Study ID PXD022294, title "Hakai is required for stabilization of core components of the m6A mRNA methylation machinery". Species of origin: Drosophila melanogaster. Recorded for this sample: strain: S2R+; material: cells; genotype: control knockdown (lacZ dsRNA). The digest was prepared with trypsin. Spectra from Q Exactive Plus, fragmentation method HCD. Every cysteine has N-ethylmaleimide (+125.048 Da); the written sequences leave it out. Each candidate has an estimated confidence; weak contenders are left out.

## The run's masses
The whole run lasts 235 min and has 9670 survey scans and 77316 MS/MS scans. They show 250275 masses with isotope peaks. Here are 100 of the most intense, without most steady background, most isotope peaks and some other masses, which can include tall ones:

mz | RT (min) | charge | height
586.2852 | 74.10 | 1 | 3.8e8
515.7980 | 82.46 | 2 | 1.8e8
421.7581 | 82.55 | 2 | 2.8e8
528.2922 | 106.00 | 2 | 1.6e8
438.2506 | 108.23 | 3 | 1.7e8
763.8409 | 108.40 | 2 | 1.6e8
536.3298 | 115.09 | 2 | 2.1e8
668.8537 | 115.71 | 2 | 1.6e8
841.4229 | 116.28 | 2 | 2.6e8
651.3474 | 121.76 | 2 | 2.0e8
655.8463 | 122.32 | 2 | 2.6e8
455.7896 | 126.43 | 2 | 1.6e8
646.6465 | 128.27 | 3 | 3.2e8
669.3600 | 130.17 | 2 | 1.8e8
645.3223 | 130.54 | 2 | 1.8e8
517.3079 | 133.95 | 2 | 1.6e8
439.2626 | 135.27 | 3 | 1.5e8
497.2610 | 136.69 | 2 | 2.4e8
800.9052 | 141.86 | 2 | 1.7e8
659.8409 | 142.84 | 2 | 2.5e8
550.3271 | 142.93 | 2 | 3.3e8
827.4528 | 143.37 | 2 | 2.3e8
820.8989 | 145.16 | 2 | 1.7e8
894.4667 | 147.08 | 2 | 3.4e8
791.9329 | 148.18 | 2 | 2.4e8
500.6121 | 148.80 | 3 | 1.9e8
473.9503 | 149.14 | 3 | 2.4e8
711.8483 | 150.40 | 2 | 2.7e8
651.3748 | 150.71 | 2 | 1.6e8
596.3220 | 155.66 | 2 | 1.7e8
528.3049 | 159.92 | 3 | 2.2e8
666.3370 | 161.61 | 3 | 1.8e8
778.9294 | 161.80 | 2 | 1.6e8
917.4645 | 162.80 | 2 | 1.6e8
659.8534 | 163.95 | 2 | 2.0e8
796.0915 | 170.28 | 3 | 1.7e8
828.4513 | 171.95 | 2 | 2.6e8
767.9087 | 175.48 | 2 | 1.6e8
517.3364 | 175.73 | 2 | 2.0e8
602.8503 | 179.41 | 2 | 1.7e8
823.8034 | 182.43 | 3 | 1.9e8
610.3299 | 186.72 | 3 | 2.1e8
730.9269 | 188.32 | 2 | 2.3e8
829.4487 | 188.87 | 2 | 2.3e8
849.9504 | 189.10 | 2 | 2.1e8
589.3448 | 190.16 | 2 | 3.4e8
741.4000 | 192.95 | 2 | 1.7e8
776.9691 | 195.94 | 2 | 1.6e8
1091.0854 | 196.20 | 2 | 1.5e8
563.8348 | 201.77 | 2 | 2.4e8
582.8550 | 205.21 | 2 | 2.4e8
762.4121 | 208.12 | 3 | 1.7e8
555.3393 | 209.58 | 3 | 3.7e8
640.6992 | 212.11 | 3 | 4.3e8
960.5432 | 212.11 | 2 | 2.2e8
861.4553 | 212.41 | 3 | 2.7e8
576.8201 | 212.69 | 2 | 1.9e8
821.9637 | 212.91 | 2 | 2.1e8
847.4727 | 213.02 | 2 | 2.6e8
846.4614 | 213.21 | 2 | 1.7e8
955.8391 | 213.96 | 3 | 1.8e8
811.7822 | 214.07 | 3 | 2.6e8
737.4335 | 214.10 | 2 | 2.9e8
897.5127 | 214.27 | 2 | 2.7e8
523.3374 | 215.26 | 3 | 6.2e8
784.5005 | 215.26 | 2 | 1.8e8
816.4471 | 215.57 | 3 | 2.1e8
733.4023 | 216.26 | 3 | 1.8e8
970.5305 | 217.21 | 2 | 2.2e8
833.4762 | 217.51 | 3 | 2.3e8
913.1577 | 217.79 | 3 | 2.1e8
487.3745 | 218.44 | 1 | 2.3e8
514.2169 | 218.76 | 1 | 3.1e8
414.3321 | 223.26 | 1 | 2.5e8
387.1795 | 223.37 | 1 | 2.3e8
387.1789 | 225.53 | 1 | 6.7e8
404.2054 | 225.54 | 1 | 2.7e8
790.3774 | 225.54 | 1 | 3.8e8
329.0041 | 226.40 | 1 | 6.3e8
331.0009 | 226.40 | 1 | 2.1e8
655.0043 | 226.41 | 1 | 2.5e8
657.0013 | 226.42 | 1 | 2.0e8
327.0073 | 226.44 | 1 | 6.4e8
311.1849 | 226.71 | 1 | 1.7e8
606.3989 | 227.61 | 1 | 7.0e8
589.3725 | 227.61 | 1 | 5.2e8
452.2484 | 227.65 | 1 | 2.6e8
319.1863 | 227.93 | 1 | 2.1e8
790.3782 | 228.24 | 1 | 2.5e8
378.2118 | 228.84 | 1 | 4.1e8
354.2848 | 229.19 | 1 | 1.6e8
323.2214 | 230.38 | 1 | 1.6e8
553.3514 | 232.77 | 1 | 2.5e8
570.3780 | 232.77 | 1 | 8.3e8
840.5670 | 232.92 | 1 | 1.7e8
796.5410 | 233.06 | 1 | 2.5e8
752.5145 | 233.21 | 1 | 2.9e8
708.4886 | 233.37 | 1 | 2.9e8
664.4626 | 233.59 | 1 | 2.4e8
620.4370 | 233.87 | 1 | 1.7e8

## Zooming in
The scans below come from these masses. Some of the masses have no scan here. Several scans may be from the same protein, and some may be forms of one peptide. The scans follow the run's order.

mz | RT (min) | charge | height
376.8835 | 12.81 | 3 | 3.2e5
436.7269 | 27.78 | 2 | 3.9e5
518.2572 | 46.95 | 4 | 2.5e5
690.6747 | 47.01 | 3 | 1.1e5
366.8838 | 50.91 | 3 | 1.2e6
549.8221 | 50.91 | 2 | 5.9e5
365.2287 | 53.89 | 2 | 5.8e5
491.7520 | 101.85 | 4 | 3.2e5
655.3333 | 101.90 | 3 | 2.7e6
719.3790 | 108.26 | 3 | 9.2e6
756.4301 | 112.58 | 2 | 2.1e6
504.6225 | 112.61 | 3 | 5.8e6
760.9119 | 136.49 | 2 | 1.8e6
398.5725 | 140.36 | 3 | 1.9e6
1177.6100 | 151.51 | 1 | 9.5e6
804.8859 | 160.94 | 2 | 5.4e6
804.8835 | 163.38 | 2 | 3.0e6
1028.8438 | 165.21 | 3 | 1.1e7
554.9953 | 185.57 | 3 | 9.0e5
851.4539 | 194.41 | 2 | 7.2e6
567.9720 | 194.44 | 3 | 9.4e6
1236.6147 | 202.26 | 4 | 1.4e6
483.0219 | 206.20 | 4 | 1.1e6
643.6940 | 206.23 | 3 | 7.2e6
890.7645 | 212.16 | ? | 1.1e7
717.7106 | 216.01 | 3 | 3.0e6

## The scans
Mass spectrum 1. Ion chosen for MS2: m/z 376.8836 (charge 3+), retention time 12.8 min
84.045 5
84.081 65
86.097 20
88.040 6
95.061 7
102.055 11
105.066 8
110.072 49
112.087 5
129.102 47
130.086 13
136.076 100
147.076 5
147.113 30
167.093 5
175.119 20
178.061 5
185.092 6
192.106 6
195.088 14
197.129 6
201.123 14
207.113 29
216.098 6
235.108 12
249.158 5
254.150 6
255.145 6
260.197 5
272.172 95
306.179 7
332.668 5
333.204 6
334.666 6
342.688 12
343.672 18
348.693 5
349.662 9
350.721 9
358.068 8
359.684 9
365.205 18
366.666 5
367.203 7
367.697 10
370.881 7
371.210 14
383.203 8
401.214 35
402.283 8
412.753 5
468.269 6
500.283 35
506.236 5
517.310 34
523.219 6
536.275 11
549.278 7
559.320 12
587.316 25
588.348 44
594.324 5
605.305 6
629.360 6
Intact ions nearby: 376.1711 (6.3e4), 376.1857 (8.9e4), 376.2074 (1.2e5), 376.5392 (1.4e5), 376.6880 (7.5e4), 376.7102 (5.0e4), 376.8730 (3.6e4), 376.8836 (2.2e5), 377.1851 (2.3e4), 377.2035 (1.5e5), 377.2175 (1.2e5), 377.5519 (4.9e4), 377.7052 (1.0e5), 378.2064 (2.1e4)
Peaks accounted for: 175.119 y1 +R, 272.172 y2 +P, 401.214 y3 +E, 500.283 y4 +V, 587.316 y5 +S, 342.688 y6^2 +P, 129.102 b2^2 +KK, 629.360 b6, 255.145 y2-NH3, 383.203 y3-H2O, 192.106 y3-H2O^2, 306.179 b6-H2O^2, 370.881 precursor-H2O^3, 371.210 precursor-NH3^3, 84.045 imm E-H2O, 84.081 imm K-NH3, 102.055 imm E, 112.087 imm R-NH3
First choice: KKTSPSVEPR
Reliability: 99%
From: SD08724p (cindr, Q7YU85)

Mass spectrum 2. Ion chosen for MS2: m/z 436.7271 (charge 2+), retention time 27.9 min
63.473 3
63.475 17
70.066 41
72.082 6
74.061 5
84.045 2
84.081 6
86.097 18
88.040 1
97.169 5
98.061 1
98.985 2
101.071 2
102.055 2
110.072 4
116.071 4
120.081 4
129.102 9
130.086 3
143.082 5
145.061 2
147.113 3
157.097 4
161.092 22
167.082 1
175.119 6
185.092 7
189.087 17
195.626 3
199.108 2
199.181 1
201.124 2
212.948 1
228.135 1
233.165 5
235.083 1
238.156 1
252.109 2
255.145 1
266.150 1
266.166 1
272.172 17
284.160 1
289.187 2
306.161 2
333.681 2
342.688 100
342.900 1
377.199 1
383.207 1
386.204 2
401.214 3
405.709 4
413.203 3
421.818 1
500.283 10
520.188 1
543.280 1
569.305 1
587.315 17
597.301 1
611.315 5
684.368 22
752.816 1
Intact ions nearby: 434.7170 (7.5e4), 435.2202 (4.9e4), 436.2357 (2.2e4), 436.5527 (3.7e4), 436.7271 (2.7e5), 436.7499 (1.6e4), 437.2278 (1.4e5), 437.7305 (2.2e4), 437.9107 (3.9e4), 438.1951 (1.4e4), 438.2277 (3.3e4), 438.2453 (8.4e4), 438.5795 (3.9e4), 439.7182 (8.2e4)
Relative to scan 1, the neutral mass is about 256.19 Da lighter. The peaks in common include that scan's y1, y2, y3, y4, y5 and y6^2.
Peaks accounted for: 175.119 y1 +R, 272.172 y2 +P, 401.214 y3 +E, 500.283 y4 +V, 587.315 y5 +S, 684.368 y6 +P, 342.688 y6^2, 386.204 y7^2 +S, 189.087 b2 +TS, 255.145 y2-NH3, 383.207 y3-H2O, 569.305 y5-H2O, 333.681 y6-H2O^2, 377.199 y7-H2O^2, 74.061 a1, 161.092 a2, 157.097 internal-SP-CO, 167.082 internal-SP-H2O, 185.092 internal-SP, 266.150 internal-PSV-H2O, 284.160 internal-PSV, 413.203 internal-PSVE, 70.066 imm P, 72.082 imm V, 84.045 imm E-H2O, 102.055 imm E
First choice: TSPSVEPR
Reliability: 99%
From: SD08724p (cindr, Q7YU85)

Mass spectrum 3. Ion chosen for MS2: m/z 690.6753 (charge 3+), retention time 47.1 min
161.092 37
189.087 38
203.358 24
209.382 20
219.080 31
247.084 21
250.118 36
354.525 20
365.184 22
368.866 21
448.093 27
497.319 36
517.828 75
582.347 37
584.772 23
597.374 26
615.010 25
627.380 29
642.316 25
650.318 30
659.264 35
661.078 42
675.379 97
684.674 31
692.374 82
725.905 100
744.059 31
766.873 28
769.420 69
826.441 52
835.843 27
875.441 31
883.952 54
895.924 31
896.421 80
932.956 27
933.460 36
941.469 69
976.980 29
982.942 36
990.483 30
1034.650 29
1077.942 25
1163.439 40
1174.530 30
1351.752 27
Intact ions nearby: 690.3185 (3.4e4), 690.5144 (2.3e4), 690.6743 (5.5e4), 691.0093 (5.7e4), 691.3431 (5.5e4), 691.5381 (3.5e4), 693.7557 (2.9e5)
Peaks accounted for: 497.319 y4, 1034.650 y9, 517.828 y9^2, 582.347 y10^2 +E, 675.379 y12^2 +GE, 725.905 y13^2 +T, 769.420 y14^2 +S, 826.441 y15^2 +N, 883.952 y16^2 +D, 941.469 y17^2 +D, 189.087 b2 +TS, 875.441 y16-NH3^2, 932.956 y17-NH3^2, 161.092 a2, 684.674 precursor-H2O^3, 933.460 y17-NH3^2 13C
First choice: TSDDNSTGEEPQLAKPKPR
Reliability: 99%
From: SD08724p (cindr, Q7YU85)

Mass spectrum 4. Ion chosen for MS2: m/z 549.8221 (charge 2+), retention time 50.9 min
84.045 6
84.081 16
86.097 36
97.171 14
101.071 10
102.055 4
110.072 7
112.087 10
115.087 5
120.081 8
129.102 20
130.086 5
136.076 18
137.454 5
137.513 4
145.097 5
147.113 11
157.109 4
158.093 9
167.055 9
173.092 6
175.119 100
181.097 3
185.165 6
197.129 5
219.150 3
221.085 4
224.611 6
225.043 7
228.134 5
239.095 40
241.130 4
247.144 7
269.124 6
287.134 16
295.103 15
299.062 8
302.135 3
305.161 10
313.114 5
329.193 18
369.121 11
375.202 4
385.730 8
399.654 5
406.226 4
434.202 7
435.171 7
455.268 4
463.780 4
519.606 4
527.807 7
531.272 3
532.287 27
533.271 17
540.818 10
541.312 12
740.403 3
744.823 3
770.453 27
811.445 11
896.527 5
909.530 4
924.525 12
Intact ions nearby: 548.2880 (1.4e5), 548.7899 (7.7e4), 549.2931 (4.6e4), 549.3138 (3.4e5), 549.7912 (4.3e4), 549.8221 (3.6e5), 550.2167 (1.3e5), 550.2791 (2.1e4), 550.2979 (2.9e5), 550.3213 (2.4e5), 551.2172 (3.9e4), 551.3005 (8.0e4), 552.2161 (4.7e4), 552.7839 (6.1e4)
Peaks accounted for: 175.119 y1 +R, 770.453 y7, 385.730 y7^2, 463.780 y8^2 +R, 173.092 b2 +AT, 329.193 b3 +R, 740.403 b7, 811.445 b8 +A, 406.226 b8^2, 924.525 b9 +I, 157.109 y1-H2O, 158.093 y1-NH3, 909.530 y8-NH3, 455.268 y8-NH3^2, 305.161 b6-H2O^2, 145.097 a2, 896.527 a9, 540.818 precursor-H2O^2, 541.312 precursor-NH3^2, 86.097 imm L/I, 112.087 imm R-NH3
First choice: ATRPNSLAIR
Reliability: 95%
From: SD08724p (cindr, Q7YU85)

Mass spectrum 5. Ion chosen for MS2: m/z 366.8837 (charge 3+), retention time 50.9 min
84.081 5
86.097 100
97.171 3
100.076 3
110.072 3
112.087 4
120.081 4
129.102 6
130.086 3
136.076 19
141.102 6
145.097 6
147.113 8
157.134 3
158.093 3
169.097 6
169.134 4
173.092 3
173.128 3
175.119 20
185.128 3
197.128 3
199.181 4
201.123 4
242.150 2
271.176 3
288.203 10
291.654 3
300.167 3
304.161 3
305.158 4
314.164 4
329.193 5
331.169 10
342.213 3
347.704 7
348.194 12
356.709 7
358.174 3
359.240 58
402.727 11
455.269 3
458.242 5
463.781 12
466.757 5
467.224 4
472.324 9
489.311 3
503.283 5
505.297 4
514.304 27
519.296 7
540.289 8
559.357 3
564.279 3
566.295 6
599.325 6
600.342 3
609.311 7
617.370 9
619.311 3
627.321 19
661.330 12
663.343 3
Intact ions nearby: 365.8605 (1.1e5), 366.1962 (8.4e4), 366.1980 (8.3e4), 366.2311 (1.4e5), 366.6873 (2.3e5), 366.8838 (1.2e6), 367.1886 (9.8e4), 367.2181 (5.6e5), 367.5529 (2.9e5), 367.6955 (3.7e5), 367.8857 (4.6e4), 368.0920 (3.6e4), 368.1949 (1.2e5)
The same neutral mass as scan 4, at another charge and at about the same time. Shared peaks include that scan's b2, b3, y1 and y8^2.
Peaks accounted for: 175.119 y1 +R, 288.203 y2 +I, 359.240 y3 +A, 472.324 y4 +L, 559.357 y5 +S, 463.781 y8^2 +RPN, 514.304 y9^2 +T, 173.092 b2 +AT, 329.193 b3 +R, 540.289 b5 +PN, 627.321 b6 +S, 314.164 b6^2, 158.093 y1-NH3, 271.176 y2-NH3, 342.213 y3-NH3, 455.269 y8-NH3^2, 505.297 y9-H2O^2, 609.311 b6-H2O, 305.158 b6-H2O^2, 145.097 a2, 599.325 a6, 157.134 internal-LA-CO, 173.128 internal-SL-CO, 185.128 internal-LA, 201.123 internal-SL, 86.097 imm L/I, 112.087 imm R-NH3
First choice: ATRPNSLAIR
Reliability: 99%
From: SD08724p (cindr, Q7YU85)

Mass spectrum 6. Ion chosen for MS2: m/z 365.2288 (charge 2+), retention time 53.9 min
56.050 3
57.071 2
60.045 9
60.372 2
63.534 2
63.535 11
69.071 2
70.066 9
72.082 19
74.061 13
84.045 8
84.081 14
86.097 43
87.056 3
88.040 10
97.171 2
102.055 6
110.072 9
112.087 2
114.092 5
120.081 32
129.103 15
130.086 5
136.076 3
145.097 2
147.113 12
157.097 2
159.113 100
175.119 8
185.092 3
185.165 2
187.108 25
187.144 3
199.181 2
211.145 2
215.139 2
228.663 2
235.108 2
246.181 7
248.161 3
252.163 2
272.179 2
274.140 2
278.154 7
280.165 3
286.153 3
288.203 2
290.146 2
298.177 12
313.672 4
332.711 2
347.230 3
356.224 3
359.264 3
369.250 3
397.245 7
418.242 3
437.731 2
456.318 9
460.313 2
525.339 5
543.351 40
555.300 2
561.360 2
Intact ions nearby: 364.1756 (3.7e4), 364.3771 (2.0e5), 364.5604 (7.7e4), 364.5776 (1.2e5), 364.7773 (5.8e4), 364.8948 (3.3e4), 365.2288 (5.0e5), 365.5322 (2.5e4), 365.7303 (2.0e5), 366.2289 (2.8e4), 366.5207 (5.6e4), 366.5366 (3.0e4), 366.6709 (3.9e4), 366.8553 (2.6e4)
Peaks accounted for: 147.113 y1 +K, 246.181 y2 +V, 359.264 y3 +L, 456.318 y4 +P, 228.663 y4^2, 543.351 y5 +S, 272.179 y5^2, 187.108 b2 +SV, 274.140 b3 +S, 129.103 y1-H2O, 130.086 y1-NH3, 525.339 y5-H2O, 60.045 a1, 159.113 a2, 356.224 precursor-H2O^2, 157.097 internal-SP-CO, 185.092 internal-SP, 211.145 internal-PL, 280.165 internal-SPL-H2O, 298.177 internal-SPL, 397.245 internal-VSPL, 70.066 imm P, 72.082 imm V, 84.081 imm K-NH3, 86.097 imm L/I
First choice: SVSPLVK
Reliability: 99%
From: SD08724p (cindr, Q7YU85)

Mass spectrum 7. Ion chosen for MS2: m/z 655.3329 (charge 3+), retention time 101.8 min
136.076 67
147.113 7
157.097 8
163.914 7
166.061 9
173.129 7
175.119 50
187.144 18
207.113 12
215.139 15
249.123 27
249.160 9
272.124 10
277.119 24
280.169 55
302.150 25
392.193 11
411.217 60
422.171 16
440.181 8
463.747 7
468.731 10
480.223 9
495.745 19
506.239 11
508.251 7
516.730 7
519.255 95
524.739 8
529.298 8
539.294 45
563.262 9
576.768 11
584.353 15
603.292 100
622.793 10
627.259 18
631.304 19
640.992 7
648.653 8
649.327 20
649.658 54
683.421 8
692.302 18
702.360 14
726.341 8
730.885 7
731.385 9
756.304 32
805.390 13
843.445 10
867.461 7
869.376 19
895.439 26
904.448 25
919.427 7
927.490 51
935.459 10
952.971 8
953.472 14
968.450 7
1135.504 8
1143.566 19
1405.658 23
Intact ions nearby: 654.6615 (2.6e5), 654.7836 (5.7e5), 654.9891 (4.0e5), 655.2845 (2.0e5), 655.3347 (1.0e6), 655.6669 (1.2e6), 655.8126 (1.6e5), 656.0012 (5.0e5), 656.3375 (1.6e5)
Peaks accounted for: 175.119 y1 +R, 280.169 y4^2 +RVE, 411.217 y6^2 +FD, 468.731 y7^2 +D, 519.255 y8^2 +T, 576.768 y9^2 +D, 726.341 y12^2 +AVE, 904.448 y16^2, 584.353 b6, 683.421 b7 +V, 927.490 b9 +ED, 1143.566 b11 +TD, 1405.658 b13 +FD, 895.439 b16^2 +RVE, 919.427 y7-NH3, 1135.504 y9-NH3, 649.327 precursor-H2O^3, 649.658 precursor-NH3^3, 187.144 internal-TI-CO, 215.139 internal-TI
First choice: RAATIAVEDTDFDRVER
Reliability: 99%
From: SD08724p (cindr, Q7YU85)
Further peaks fit a co-eluting peptide: EFYLEM(ox)TM(ox)GR [z=2] - 277.119 b2, 440.181 b3, 480.223 y4, 627.259 y5, 756.304 y6

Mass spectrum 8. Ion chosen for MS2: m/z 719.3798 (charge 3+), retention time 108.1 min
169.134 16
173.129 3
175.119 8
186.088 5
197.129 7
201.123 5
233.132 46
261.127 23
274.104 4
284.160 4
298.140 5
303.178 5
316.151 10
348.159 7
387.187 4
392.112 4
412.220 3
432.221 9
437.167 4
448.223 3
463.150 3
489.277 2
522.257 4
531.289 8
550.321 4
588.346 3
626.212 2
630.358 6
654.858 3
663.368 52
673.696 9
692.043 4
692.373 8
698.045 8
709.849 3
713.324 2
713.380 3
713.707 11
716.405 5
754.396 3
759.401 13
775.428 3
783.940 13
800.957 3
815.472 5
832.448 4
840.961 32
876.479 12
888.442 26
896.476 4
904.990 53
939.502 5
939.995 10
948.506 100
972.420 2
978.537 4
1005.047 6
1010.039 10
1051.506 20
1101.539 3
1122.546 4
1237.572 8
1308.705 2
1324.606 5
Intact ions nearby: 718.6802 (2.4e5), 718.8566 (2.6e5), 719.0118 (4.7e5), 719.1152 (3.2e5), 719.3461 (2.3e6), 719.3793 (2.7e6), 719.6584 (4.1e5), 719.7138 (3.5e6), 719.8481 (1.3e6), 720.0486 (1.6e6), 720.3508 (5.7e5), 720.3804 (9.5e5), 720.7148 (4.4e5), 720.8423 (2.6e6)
Peaks accounted for: 175.119 y1 +R, 550.321 y11^2, 663.368 y13^2 +PE, 783.940 y15^2 +QL, 840.961 y16^2 +N, 876.479 y17^2 +A, 904.990 y18^2 +G, 948.506 y19^2 +S, 1005.047 y20^2 +L, 261.127 b2 +M(ox)L, 348.159 b3 +S, 1308.705 y13-NH3, 654.858 y13-NH3^2, 775.428 y15-NH3^2, 832.448 y16-NH3^2, 896.476 y18-NH3^2, 939.502 y19-H2O^2, 939.995 y19-NH3^2, 197.129 b2-CH4SO, 284.160 b3-CH4SO, 412.220 b5-CH4SO, 233.132 a2, 698.045 precursor-CH4SO^3, 713.380 precursor-H2O^3, 713.707 precursor-NH3^3, 173.129 internal-LS-CO, 186.088 internal-AN, 201.123 internal-LS, 274.104 internal-ESG
First choice: M(ox)LSGANQLPESGAAGNVVIRR
Reliability: 90%
From: SD08724p (cindr, Q7YU85)

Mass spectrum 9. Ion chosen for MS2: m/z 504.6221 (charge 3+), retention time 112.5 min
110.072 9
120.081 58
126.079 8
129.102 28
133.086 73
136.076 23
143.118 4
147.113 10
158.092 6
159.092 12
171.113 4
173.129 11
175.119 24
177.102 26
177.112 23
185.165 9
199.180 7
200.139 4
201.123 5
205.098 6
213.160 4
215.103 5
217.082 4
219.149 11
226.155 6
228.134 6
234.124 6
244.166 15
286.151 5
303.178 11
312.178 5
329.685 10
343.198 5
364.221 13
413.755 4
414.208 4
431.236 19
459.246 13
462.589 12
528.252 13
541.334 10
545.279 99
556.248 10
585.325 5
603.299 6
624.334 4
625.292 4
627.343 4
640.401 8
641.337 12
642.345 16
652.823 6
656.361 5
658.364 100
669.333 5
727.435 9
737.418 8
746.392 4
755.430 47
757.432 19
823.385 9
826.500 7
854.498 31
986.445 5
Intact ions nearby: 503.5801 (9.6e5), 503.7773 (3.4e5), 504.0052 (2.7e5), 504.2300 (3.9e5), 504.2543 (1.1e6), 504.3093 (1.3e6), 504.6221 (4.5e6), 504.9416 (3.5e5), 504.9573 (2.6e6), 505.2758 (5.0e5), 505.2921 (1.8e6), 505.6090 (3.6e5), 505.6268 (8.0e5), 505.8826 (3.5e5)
Peaks accounted for: 175.119 y1 +R, 303.178 y2 +Q, 431.236 y3 +Q, 545.279 y4 +N, 658.364 y5 +L, 329.685 y5^2, 757.432 y6 +V, 215.103 b2 +VD, 343.198 b3 +K, 585.325 b5 +LE, 642.345 b6 +G, 755.430 b7 +L, 854.498 b8 +V, 158.092 y1-NH3, 286.151 y2-NH3, 414.208 y3-NH3, 528.252 y4-NH3, 641.337 y5-NH3, 624.334 b6-H2O, 737.418 b7-H2O, 727.435 a7, 826.500 a8, 143.118 internal-GL-CO, 171.113 internal-GL, 185.165 internal-LV-CO, 200.139 internal-LN-CO, 213.160 internal-LV, 228.134 internal-LN
First choice: VDKLEGLVLNQQR
Reliability: 99%
From: SD08724p (cindr, Q7YU85)

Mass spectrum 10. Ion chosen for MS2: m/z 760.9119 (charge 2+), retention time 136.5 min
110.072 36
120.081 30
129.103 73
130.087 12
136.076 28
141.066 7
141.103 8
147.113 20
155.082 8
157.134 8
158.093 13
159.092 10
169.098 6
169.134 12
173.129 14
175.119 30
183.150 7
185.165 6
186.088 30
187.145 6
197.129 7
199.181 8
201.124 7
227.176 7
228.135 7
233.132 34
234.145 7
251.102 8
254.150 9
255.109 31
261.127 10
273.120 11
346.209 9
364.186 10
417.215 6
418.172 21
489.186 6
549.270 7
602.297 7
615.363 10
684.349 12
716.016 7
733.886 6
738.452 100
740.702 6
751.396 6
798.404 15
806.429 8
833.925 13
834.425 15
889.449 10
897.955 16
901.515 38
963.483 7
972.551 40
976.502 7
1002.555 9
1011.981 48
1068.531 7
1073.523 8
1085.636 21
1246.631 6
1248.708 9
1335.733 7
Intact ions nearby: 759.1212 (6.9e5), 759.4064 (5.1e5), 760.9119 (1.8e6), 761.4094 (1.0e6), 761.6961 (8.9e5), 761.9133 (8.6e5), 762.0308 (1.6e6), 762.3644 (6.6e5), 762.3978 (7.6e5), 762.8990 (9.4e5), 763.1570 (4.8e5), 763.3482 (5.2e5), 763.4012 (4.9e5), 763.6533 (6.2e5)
Peaks accounted for: 147.113 y1 +K, 346.209 y4 +AAG, 738.452 y8, 901.515 y9 +Y, 972.551 y10 +A, 1085.636 y11 +L, 1248.708 y12 +Y, 1335.733 y13 +S, 186.088 b2 +NA, 273.120 b3 +S, 549.270 b5 +YL, 129.103 y1-H2O, 130.087 y1-NH3, 255.109 b3-H2O, 418.172 b4-H2O, 602.297 b6-H2O, 158.093 a2, 169.134 internal-PV-CO, 197.129 internal-PV, 251.102 internal-SY, 364.186 internal-SYL, 136.076 imm Y
First choice: NASYLAYPPVVAAGK
Reliability: 99%
From: GH19483p (Dmel\CG9581, Q9W5W7)

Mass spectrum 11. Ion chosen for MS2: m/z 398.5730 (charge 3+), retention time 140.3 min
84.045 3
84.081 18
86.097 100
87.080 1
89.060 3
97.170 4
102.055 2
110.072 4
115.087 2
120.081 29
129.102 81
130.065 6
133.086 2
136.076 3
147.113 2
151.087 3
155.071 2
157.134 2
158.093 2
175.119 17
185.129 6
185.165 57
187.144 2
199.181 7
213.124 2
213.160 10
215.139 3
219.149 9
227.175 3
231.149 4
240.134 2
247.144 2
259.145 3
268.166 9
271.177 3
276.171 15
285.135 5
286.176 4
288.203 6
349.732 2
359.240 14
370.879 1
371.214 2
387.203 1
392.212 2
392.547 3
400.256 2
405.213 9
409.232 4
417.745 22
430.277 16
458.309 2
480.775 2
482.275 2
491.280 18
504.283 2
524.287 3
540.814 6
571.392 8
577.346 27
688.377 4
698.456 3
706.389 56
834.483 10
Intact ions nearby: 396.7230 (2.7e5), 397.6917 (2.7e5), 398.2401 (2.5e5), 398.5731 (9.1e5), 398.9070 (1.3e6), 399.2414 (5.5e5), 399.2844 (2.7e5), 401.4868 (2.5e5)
Peaks accounted for: 175.119 y1 +R, 288.203 y2 +L, 359.240 y3 +A, 430.277 y4 +A, 577.346 y5 +F, 706.389 y6 +E, 834.483 y7 +K, 417.745 y7^2, 491.280 y8^2 +F, 540.814 y9^2 +V, 213.160 b2 +LV, 158.093 y1-NH3, 271.177 y2-NH3, 688.377 y6-H2O, 482.275 y8-H2O^2, 409.232 b7-H2O^2, 185.165 a2, 157.134 internal-AL-CO, 185.129 internal-AL, 219.149 internal-VF-CO, 247.144 internal-VF, 276.171 internal-FK, 387.203 internal-FKE-H2O, 405.213 internal-FKE, 504.283 internal-VFKE, 84.045 imm E-H2O, 84.081 imm K-NH3, 86.097 imm L/I, 102.055 imm E, 120.081 imm F
First choice: LVFKEFAALR
Reliability: 99%
From: Major facilitator superfamily transporter 16, isoform B (MFS16, Q8MLW5)

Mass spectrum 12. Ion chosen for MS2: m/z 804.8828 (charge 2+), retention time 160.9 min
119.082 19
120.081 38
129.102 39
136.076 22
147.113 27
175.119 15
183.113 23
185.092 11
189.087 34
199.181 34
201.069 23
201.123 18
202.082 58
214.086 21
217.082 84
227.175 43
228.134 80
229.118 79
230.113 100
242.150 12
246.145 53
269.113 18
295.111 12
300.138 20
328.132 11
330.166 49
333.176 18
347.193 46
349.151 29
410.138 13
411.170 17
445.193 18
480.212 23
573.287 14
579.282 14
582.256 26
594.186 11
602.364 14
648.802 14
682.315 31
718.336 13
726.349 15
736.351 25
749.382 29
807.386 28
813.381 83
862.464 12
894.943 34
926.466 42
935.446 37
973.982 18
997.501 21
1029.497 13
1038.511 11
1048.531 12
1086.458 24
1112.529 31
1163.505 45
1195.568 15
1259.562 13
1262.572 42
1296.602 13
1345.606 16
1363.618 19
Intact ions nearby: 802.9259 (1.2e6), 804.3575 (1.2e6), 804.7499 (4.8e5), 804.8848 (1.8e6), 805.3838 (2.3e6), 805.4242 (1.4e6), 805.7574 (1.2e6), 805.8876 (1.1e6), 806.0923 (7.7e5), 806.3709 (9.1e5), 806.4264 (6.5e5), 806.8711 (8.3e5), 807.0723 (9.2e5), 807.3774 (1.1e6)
Peaks accounted for: 246.145 y2 +QV, 347.193 y3 +T, 217.082 b2 +SE, 330.166 b3 +L, 445.193 b4 +D, 573.287 b5 +K, 736.351 b6 +Y, 807.386 b7 +A, 935.446 b8 +Q, 1163.505 b9 +C, 582.256 b9^2, 1262.572 b10 +V, 1363.618 b11 +T, 682.315 b11^2, 228.134 y2-H2O, 229.118 y2-NH3, 718.336 b6-H2O, 1345.606 b11-H2O, 189.087 a2, 136.076 imm Y
First choice: SELDKYAQCVTQV
Reliability: 99%
From: SD08724p (cindr, Q7YU85)

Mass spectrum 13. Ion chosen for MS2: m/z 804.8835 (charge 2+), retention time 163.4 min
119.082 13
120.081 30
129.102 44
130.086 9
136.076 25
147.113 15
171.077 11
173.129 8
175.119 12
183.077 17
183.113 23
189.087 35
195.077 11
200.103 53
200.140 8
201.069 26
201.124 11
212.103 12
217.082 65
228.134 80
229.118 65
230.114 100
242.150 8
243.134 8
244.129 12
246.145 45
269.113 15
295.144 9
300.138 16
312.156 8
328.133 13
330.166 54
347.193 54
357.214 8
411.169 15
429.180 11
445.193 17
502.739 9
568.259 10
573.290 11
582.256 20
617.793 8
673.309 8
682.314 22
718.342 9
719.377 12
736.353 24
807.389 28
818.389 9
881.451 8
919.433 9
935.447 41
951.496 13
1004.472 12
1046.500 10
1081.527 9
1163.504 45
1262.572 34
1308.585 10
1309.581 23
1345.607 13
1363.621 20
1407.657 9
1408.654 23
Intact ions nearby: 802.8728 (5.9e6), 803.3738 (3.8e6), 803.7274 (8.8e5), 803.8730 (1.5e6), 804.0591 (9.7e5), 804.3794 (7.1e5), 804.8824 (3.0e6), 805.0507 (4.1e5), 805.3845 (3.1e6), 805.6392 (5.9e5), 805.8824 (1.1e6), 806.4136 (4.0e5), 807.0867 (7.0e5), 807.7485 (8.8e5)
The same precursor as scan 12, but 2 min later. Shared peaks include that scan's b8, b9, b9^2, b10, b11, b11^2, y2 and y3.
Peaks accounted for: 246.145 y2 +QV, 347.193 y3 +T, 217.082 b2 +SE, 330.166 b3 +L, 445.193 b4 +D, 573.290 b5 +K, 736.353 b6 +Y, 807.389 b7 +A, 935.447 b8 +Q, 1163.504 b9 +C, 582.256 b9^2, 1262.572 b10 +V, 1363.621 b11 +T, 682.314 b11^2, 228.134 y2-H2O, 229.118 y2-NH3, 312.156 b3-H2O, 718.342 b6-H2O, 1345.607 b11-H2O, 673.309 b11-H2O^2, 189.087 a2, 173.129 internal-VT-CO, 183.113 internal-VT-H2O, 200.103 internal-AQ, 201.124 internal-VT, 212.103 internal-TQ-H2O, 230.114 internal-TQ, 243.134 internal-EL, 244.129 internal-DK, 300.138 internal-CV-CO, 328.133 internal-CV, 357.214 internal-LDK, 411.169 internal-CVT-H2O, 429.180 internal-CVT, 136.076 imm Y
First choice: SELDKYAQCVTQV
Reliability: 99%
From: SD08724p (cindr, Q7YU85)

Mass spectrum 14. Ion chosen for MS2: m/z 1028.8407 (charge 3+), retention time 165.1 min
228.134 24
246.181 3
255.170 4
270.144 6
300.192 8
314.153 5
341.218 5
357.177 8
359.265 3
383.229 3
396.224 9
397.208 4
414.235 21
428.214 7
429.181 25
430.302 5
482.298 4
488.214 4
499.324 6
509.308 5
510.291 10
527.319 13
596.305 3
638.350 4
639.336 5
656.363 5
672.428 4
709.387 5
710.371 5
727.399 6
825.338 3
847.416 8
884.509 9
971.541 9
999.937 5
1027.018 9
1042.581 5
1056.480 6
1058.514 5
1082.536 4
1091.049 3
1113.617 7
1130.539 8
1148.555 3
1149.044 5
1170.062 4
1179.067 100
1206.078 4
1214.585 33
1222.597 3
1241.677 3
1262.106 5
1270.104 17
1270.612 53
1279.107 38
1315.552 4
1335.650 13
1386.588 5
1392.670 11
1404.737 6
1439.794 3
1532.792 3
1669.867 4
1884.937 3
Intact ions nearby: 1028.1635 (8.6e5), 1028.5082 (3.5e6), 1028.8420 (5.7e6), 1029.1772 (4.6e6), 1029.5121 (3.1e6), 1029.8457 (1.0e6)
Peaks accounted for: none
First choice: not identified

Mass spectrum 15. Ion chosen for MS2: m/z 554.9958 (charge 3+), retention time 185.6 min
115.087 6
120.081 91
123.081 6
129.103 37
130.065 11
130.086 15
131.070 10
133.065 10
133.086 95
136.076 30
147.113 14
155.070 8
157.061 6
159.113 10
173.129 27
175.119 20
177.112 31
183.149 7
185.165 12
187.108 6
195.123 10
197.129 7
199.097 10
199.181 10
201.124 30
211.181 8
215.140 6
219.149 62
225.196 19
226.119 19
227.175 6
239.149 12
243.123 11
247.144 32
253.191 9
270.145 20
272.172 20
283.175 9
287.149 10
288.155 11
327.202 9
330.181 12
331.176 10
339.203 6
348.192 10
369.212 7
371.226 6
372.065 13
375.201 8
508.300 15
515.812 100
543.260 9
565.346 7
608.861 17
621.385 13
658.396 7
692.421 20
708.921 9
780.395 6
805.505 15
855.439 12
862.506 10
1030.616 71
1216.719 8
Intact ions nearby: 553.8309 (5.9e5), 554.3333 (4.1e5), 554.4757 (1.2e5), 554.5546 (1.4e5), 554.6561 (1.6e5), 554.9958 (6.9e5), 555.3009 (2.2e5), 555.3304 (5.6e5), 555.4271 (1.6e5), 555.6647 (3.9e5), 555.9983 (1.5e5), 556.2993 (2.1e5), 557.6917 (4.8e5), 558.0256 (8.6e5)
Peaks accounted for: 175.119 y1 +R, 272.172 y2 +P, 508.300 y4 +HV, 621.385 y5 +L, 692.421 y6 +A, 805.505 y7 +L, 1030.616 y9 +PQ, 515.812 y9^2, 565.346 y10^2 +V, 1216.719 y11 +S, 608.861 y11^2, 658.396 y12^2 +V, 708.921 y13^2 +T, 247.144 b2 +VF, 348.192 b3 +T, 330.181 b3-H2O, 219.149 a2, 159.113 internal-VS-CO, 173.129 internal-TV-CO, 187.108 internal-VS, 197.129 internal-VP, 201.124 internal-TV, 226.119 internal-PQ, 270.145 internal-TVS-H2O, 288.155 internal-TVS, 339.203 internal-PQL, 120.081 imm F
First choice: VFTVSVPQLALHVPR
Reliability: 99%
From: Tyrosine-protein phosphatase non-receptor type 9 (Ptpmeg2, Q9W323)

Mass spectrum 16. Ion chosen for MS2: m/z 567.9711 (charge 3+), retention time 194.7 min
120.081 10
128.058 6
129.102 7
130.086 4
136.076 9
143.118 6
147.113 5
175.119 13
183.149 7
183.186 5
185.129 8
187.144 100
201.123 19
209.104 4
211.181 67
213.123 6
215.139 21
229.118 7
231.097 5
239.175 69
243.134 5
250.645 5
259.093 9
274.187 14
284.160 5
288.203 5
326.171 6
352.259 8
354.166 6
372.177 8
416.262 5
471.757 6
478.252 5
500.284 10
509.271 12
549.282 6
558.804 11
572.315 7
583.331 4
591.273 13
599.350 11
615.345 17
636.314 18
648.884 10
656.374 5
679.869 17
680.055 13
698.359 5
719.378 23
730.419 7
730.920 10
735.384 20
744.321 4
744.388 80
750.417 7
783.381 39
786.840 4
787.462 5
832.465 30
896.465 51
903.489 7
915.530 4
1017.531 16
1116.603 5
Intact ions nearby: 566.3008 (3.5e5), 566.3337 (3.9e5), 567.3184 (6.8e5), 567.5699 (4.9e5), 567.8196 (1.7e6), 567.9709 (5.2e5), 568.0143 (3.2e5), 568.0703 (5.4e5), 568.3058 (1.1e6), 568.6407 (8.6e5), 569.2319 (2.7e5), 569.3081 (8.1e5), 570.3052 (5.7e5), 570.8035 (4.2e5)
Peaks accounted for: 175.119 y1 +R, 591.273 y5, 903.489 y8 +ALK, 1017.531 y9 +N, 509.271 y9^2, 1116.603 y10 +V, 558.804 y10^2, 615.345 y11^2 +L, 679.869 y12^2 +E, 744.388 y13^2 +E, 215.139 b2 +TI, 735.384 y13-H2O^2, 326.171 b3-H2O, 187.144 a2, 185.129 internal-AL, 231.097 internal-EE-CO, 243.134 internal-IE, 259.093 internal-EE, 354.166 internal-IEE-H2O, 372.177 internal-IEE
First choice: TIEELVNALKSEAER
Reliability: 99%
From: SD08724p (cindr, Q7YU85)

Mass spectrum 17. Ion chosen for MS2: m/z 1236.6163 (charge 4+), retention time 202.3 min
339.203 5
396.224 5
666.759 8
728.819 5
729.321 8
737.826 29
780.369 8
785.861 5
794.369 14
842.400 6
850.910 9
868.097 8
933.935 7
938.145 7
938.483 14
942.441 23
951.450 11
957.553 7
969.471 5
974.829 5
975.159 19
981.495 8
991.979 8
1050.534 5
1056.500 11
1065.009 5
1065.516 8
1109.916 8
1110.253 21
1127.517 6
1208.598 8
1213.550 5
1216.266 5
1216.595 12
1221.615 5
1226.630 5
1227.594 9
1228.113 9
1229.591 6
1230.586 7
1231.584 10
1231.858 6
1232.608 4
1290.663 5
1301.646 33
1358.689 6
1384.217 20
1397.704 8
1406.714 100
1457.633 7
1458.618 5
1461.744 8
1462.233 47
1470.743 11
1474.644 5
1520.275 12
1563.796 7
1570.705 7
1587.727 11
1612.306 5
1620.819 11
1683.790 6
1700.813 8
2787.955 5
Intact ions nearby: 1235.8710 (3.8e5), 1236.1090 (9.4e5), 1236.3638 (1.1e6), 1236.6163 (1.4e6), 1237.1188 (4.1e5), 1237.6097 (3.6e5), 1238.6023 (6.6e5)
Peaks accounted for: none
First choice: no confident match

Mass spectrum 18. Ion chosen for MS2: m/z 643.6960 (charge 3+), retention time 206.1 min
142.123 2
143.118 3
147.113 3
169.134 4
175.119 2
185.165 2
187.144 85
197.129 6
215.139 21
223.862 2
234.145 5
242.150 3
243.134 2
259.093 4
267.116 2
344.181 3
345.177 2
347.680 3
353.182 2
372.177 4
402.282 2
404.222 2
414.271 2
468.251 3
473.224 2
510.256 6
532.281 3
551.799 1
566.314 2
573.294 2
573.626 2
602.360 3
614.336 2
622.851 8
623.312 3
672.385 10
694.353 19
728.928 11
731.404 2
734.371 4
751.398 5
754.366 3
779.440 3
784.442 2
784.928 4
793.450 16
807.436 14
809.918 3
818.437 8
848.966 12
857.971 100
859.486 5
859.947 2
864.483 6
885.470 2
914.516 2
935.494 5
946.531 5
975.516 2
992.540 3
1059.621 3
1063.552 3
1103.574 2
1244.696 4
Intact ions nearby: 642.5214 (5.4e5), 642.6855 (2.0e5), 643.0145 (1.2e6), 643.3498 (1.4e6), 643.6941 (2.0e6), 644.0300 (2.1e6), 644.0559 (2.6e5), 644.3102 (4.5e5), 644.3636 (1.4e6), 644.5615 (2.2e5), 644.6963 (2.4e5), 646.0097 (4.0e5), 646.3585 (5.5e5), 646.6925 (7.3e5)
Compared with scan 16, the neutral mass is about 227.17 Da heavier. The peaks in common include scan 16's b2. Shifted by that mass, divided by the ion's charge: that scan's y5 to 818.437 (y7 here), y9 to 1244.696 (y11 here), y9^2 to 622.851 (y11^2 here), y10^2 to 672.385 (y12^2 here), y11^2 to 728.928 (y13^2 here).
Peaks accounted for: 147.113 y1 +K, 402.282 y3 +RV, 602.360 y5 +AE, 731.404 y6 +E, 818.437 y7 +S, 946.531 y8 +K, 1059.621 y9 +L, 1244.696 y11 +NA, 622.851 y11^2, 672.385 y12^2 +V, 728.928 y13^2 +L, 793.450 y14^2 +E, 857.971 y15^2 +E, 914.516 y16^2 +I, 215.139 b2 +TI, 344.181 b3 +E, 473.224 b4 +E, 614.336 y11-NH3^2, 784.442 y14-H2O^2, 848.966 y15-H2O^2, 197.129 b2-H2O, 187.144 a2, 243.134 internal-IE, 259.093 internal-EE, 345.177 internal-KSE, 372.177 internal-IEE
First choice: TIEELVNALKSEAERVK
Reliability: 99%
From: SD08724p (cindr, Q7YU85)

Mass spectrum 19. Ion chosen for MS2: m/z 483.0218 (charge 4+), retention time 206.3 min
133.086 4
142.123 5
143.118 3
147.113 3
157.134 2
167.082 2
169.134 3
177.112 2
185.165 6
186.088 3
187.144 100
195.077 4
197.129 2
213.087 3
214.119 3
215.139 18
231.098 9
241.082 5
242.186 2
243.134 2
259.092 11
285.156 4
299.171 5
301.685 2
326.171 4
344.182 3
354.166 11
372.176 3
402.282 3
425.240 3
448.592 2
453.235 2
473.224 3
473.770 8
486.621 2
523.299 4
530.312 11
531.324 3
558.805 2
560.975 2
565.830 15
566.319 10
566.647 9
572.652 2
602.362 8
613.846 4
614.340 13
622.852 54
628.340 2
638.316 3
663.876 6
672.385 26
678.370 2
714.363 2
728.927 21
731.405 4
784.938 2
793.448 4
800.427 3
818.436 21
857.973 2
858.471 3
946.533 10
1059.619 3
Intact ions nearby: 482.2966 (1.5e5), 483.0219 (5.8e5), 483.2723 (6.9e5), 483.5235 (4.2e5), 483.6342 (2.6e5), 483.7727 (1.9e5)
Same neutral mass as scan 18, in a different charge state and at about the same time. Shared peaks include that scan's y7, y8, y9, y11^2, y12^2, y13^2, y14^2 and y15^2.
Peaks accounted for: 147.113 y1 +K, 402.282 y3 +RV, 531.324 y4 +E, 602.362 y5 +A, 301.685 y5^2, 731.405 y6 +E, 818.436 y7 +S, 946.533 y8 +K, 473.770 y8^2, 1059.619 y9 +L, 530.312 y9^2, 565.830 y10^2 +A, 622.852 y11^2 +N, 672.385 y12^2 +V, 448.592 y12^3, 728.927 y13^2 +L, 793.448 y14^2 +E, 857.973 y15^2 +E, 215.139 b2 +TI, 344.182 b3 +E, 473.224 b4 +E, 800.427 y7-H2O, 613.846 y11-H2O^2, 614.340 y11-NH3^2, 663.876 y12-NH3^2, 784.938 y14-NH3^2, 197.129 b2-H2O, 326.171 b3-H2O, 187.144 a2, 186.088 internal-NA, 214.119 internal-VN, 231.098 internal-EE-CO, 241.082 internal-EE-H2O, 242.186 internal-LK, 243.134 internal-IE, 259.092 internal-EE, 285.156 internal-VNA, 299.171 internal-NAL, 354.166 internal-IEE-H2O, 372.176 internal-IEE, 858.471 y15^2 13C
First choice: TIEELVNALKSEAERVK
Reliability: 99%
From: SD08724p (cindr, Q7YU85)

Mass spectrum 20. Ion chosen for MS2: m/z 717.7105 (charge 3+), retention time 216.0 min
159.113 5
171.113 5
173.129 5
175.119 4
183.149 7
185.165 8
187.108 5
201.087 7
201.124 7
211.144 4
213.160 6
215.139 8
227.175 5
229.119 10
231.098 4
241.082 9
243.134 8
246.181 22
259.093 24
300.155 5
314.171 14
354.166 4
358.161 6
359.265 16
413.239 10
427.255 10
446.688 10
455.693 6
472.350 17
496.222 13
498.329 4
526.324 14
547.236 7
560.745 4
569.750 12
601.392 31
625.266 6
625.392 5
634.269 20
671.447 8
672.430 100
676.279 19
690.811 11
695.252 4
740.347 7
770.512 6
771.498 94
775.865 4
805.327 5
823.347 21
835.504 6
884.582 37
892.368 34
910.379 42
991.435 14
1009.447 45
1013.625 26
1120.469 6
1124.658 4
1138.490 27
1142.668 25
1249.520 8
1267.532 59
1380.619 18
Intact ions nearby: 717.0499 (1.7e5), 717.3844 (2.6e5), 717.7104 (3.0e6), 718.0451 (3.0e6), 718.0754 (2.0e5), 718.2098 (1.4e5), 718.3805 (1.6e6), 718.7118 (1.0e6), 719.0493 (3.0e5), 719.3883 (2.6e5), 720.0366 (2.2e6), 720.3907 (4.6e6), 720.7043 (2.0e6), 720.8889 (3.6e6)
Peaks accounted for: none
First choice: unassigned
Part of the spectrum fits: KSDTDEFSVEELVAQLLVK [z=3] - 246.181 y2, 359.265 y3, 472.350 y4, 547.236 b5, 671.447 y6, 676.279 b6, 770.512 y7, 823.347 b7, 910.379 b8, 1009.447 b9, 1138.490 b10, 1267.532 b11, 1380.619 b12

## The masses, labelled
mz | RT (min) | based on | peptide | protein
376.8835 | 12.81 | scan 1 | KKTSPSVEPR | cindr
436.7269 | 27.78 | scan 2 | TSPSVEPR | cindr
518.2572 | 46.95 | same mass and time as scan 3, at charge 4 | TSDDNSTGEEPQLAKPKPR | cindr
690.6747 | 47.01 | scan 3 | TSDDNSTGEEPQLAKPKPR | cindr
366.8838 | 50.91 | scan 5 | ATRPNSLAIR | cindr
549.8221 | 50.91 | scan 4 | ATRPNSLAIR | cindr
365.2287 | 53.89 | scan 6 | SVSPLVK | cindr
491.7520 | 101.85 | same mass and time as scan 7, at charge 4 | RAATIAVEDTDFDRVER | cindr
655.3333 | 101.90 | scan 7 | RAATIAVEDTDFDRVER | cindr
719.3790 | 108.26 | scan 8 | M(ox)LSGANQLPESGAAGNVVIRR | cindr
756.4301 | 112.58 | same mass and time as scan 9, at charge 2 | VDKLEGLVLNQQR | cindr
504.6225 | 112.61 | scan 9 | VDKLEGLVLNQQR | cindr
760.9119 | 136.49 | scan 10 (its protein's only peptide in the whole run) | NASYLAYPPVVAAGK | GH19483p (Q9W5W7) (rests on one peptide)
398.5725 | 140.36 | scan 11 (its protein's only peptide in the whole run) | LVFKEFAALR | MFS16 (rests on one peptide)
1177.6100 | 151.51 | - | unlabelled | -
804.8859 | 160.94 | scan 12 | SELDKYAQCVTQV | cindr
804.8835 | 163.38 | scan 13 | SELDKYAQCVTQV | cindr
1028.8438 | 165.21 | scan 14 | unlabelled | -
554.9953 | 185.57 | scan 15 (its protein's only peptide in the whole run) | VFTVSVPQLALHVPR | Ptpmeg2 (rests on one peptide)
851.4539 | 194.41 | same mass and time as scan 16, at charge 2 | TIEELVNALKSEAER | cindr
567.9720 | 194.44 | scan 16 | TIEELVNALKSEAER | cindr
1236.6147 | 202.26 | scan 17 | unlabelled | -
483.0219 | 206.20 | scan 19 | TIEELVNALKSEAERVK | cindr
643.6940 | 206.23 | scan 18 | TIEELVNALKSEAERVK | cindr
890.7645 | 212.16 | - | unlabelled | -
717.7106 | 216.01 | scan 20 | unlabelled | -

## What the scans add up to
- Scans 1, 2, 3, 4, 5, 6, 7, 8, 9, 12, 13, 16, 18 and 19: 11 peptides of SD08724p (cindr, Q7YU85). These scans cover residues 549-585, 649-667, 688-697, 780-789, 793-799, 835-864 and 868-880 of its 880 residues.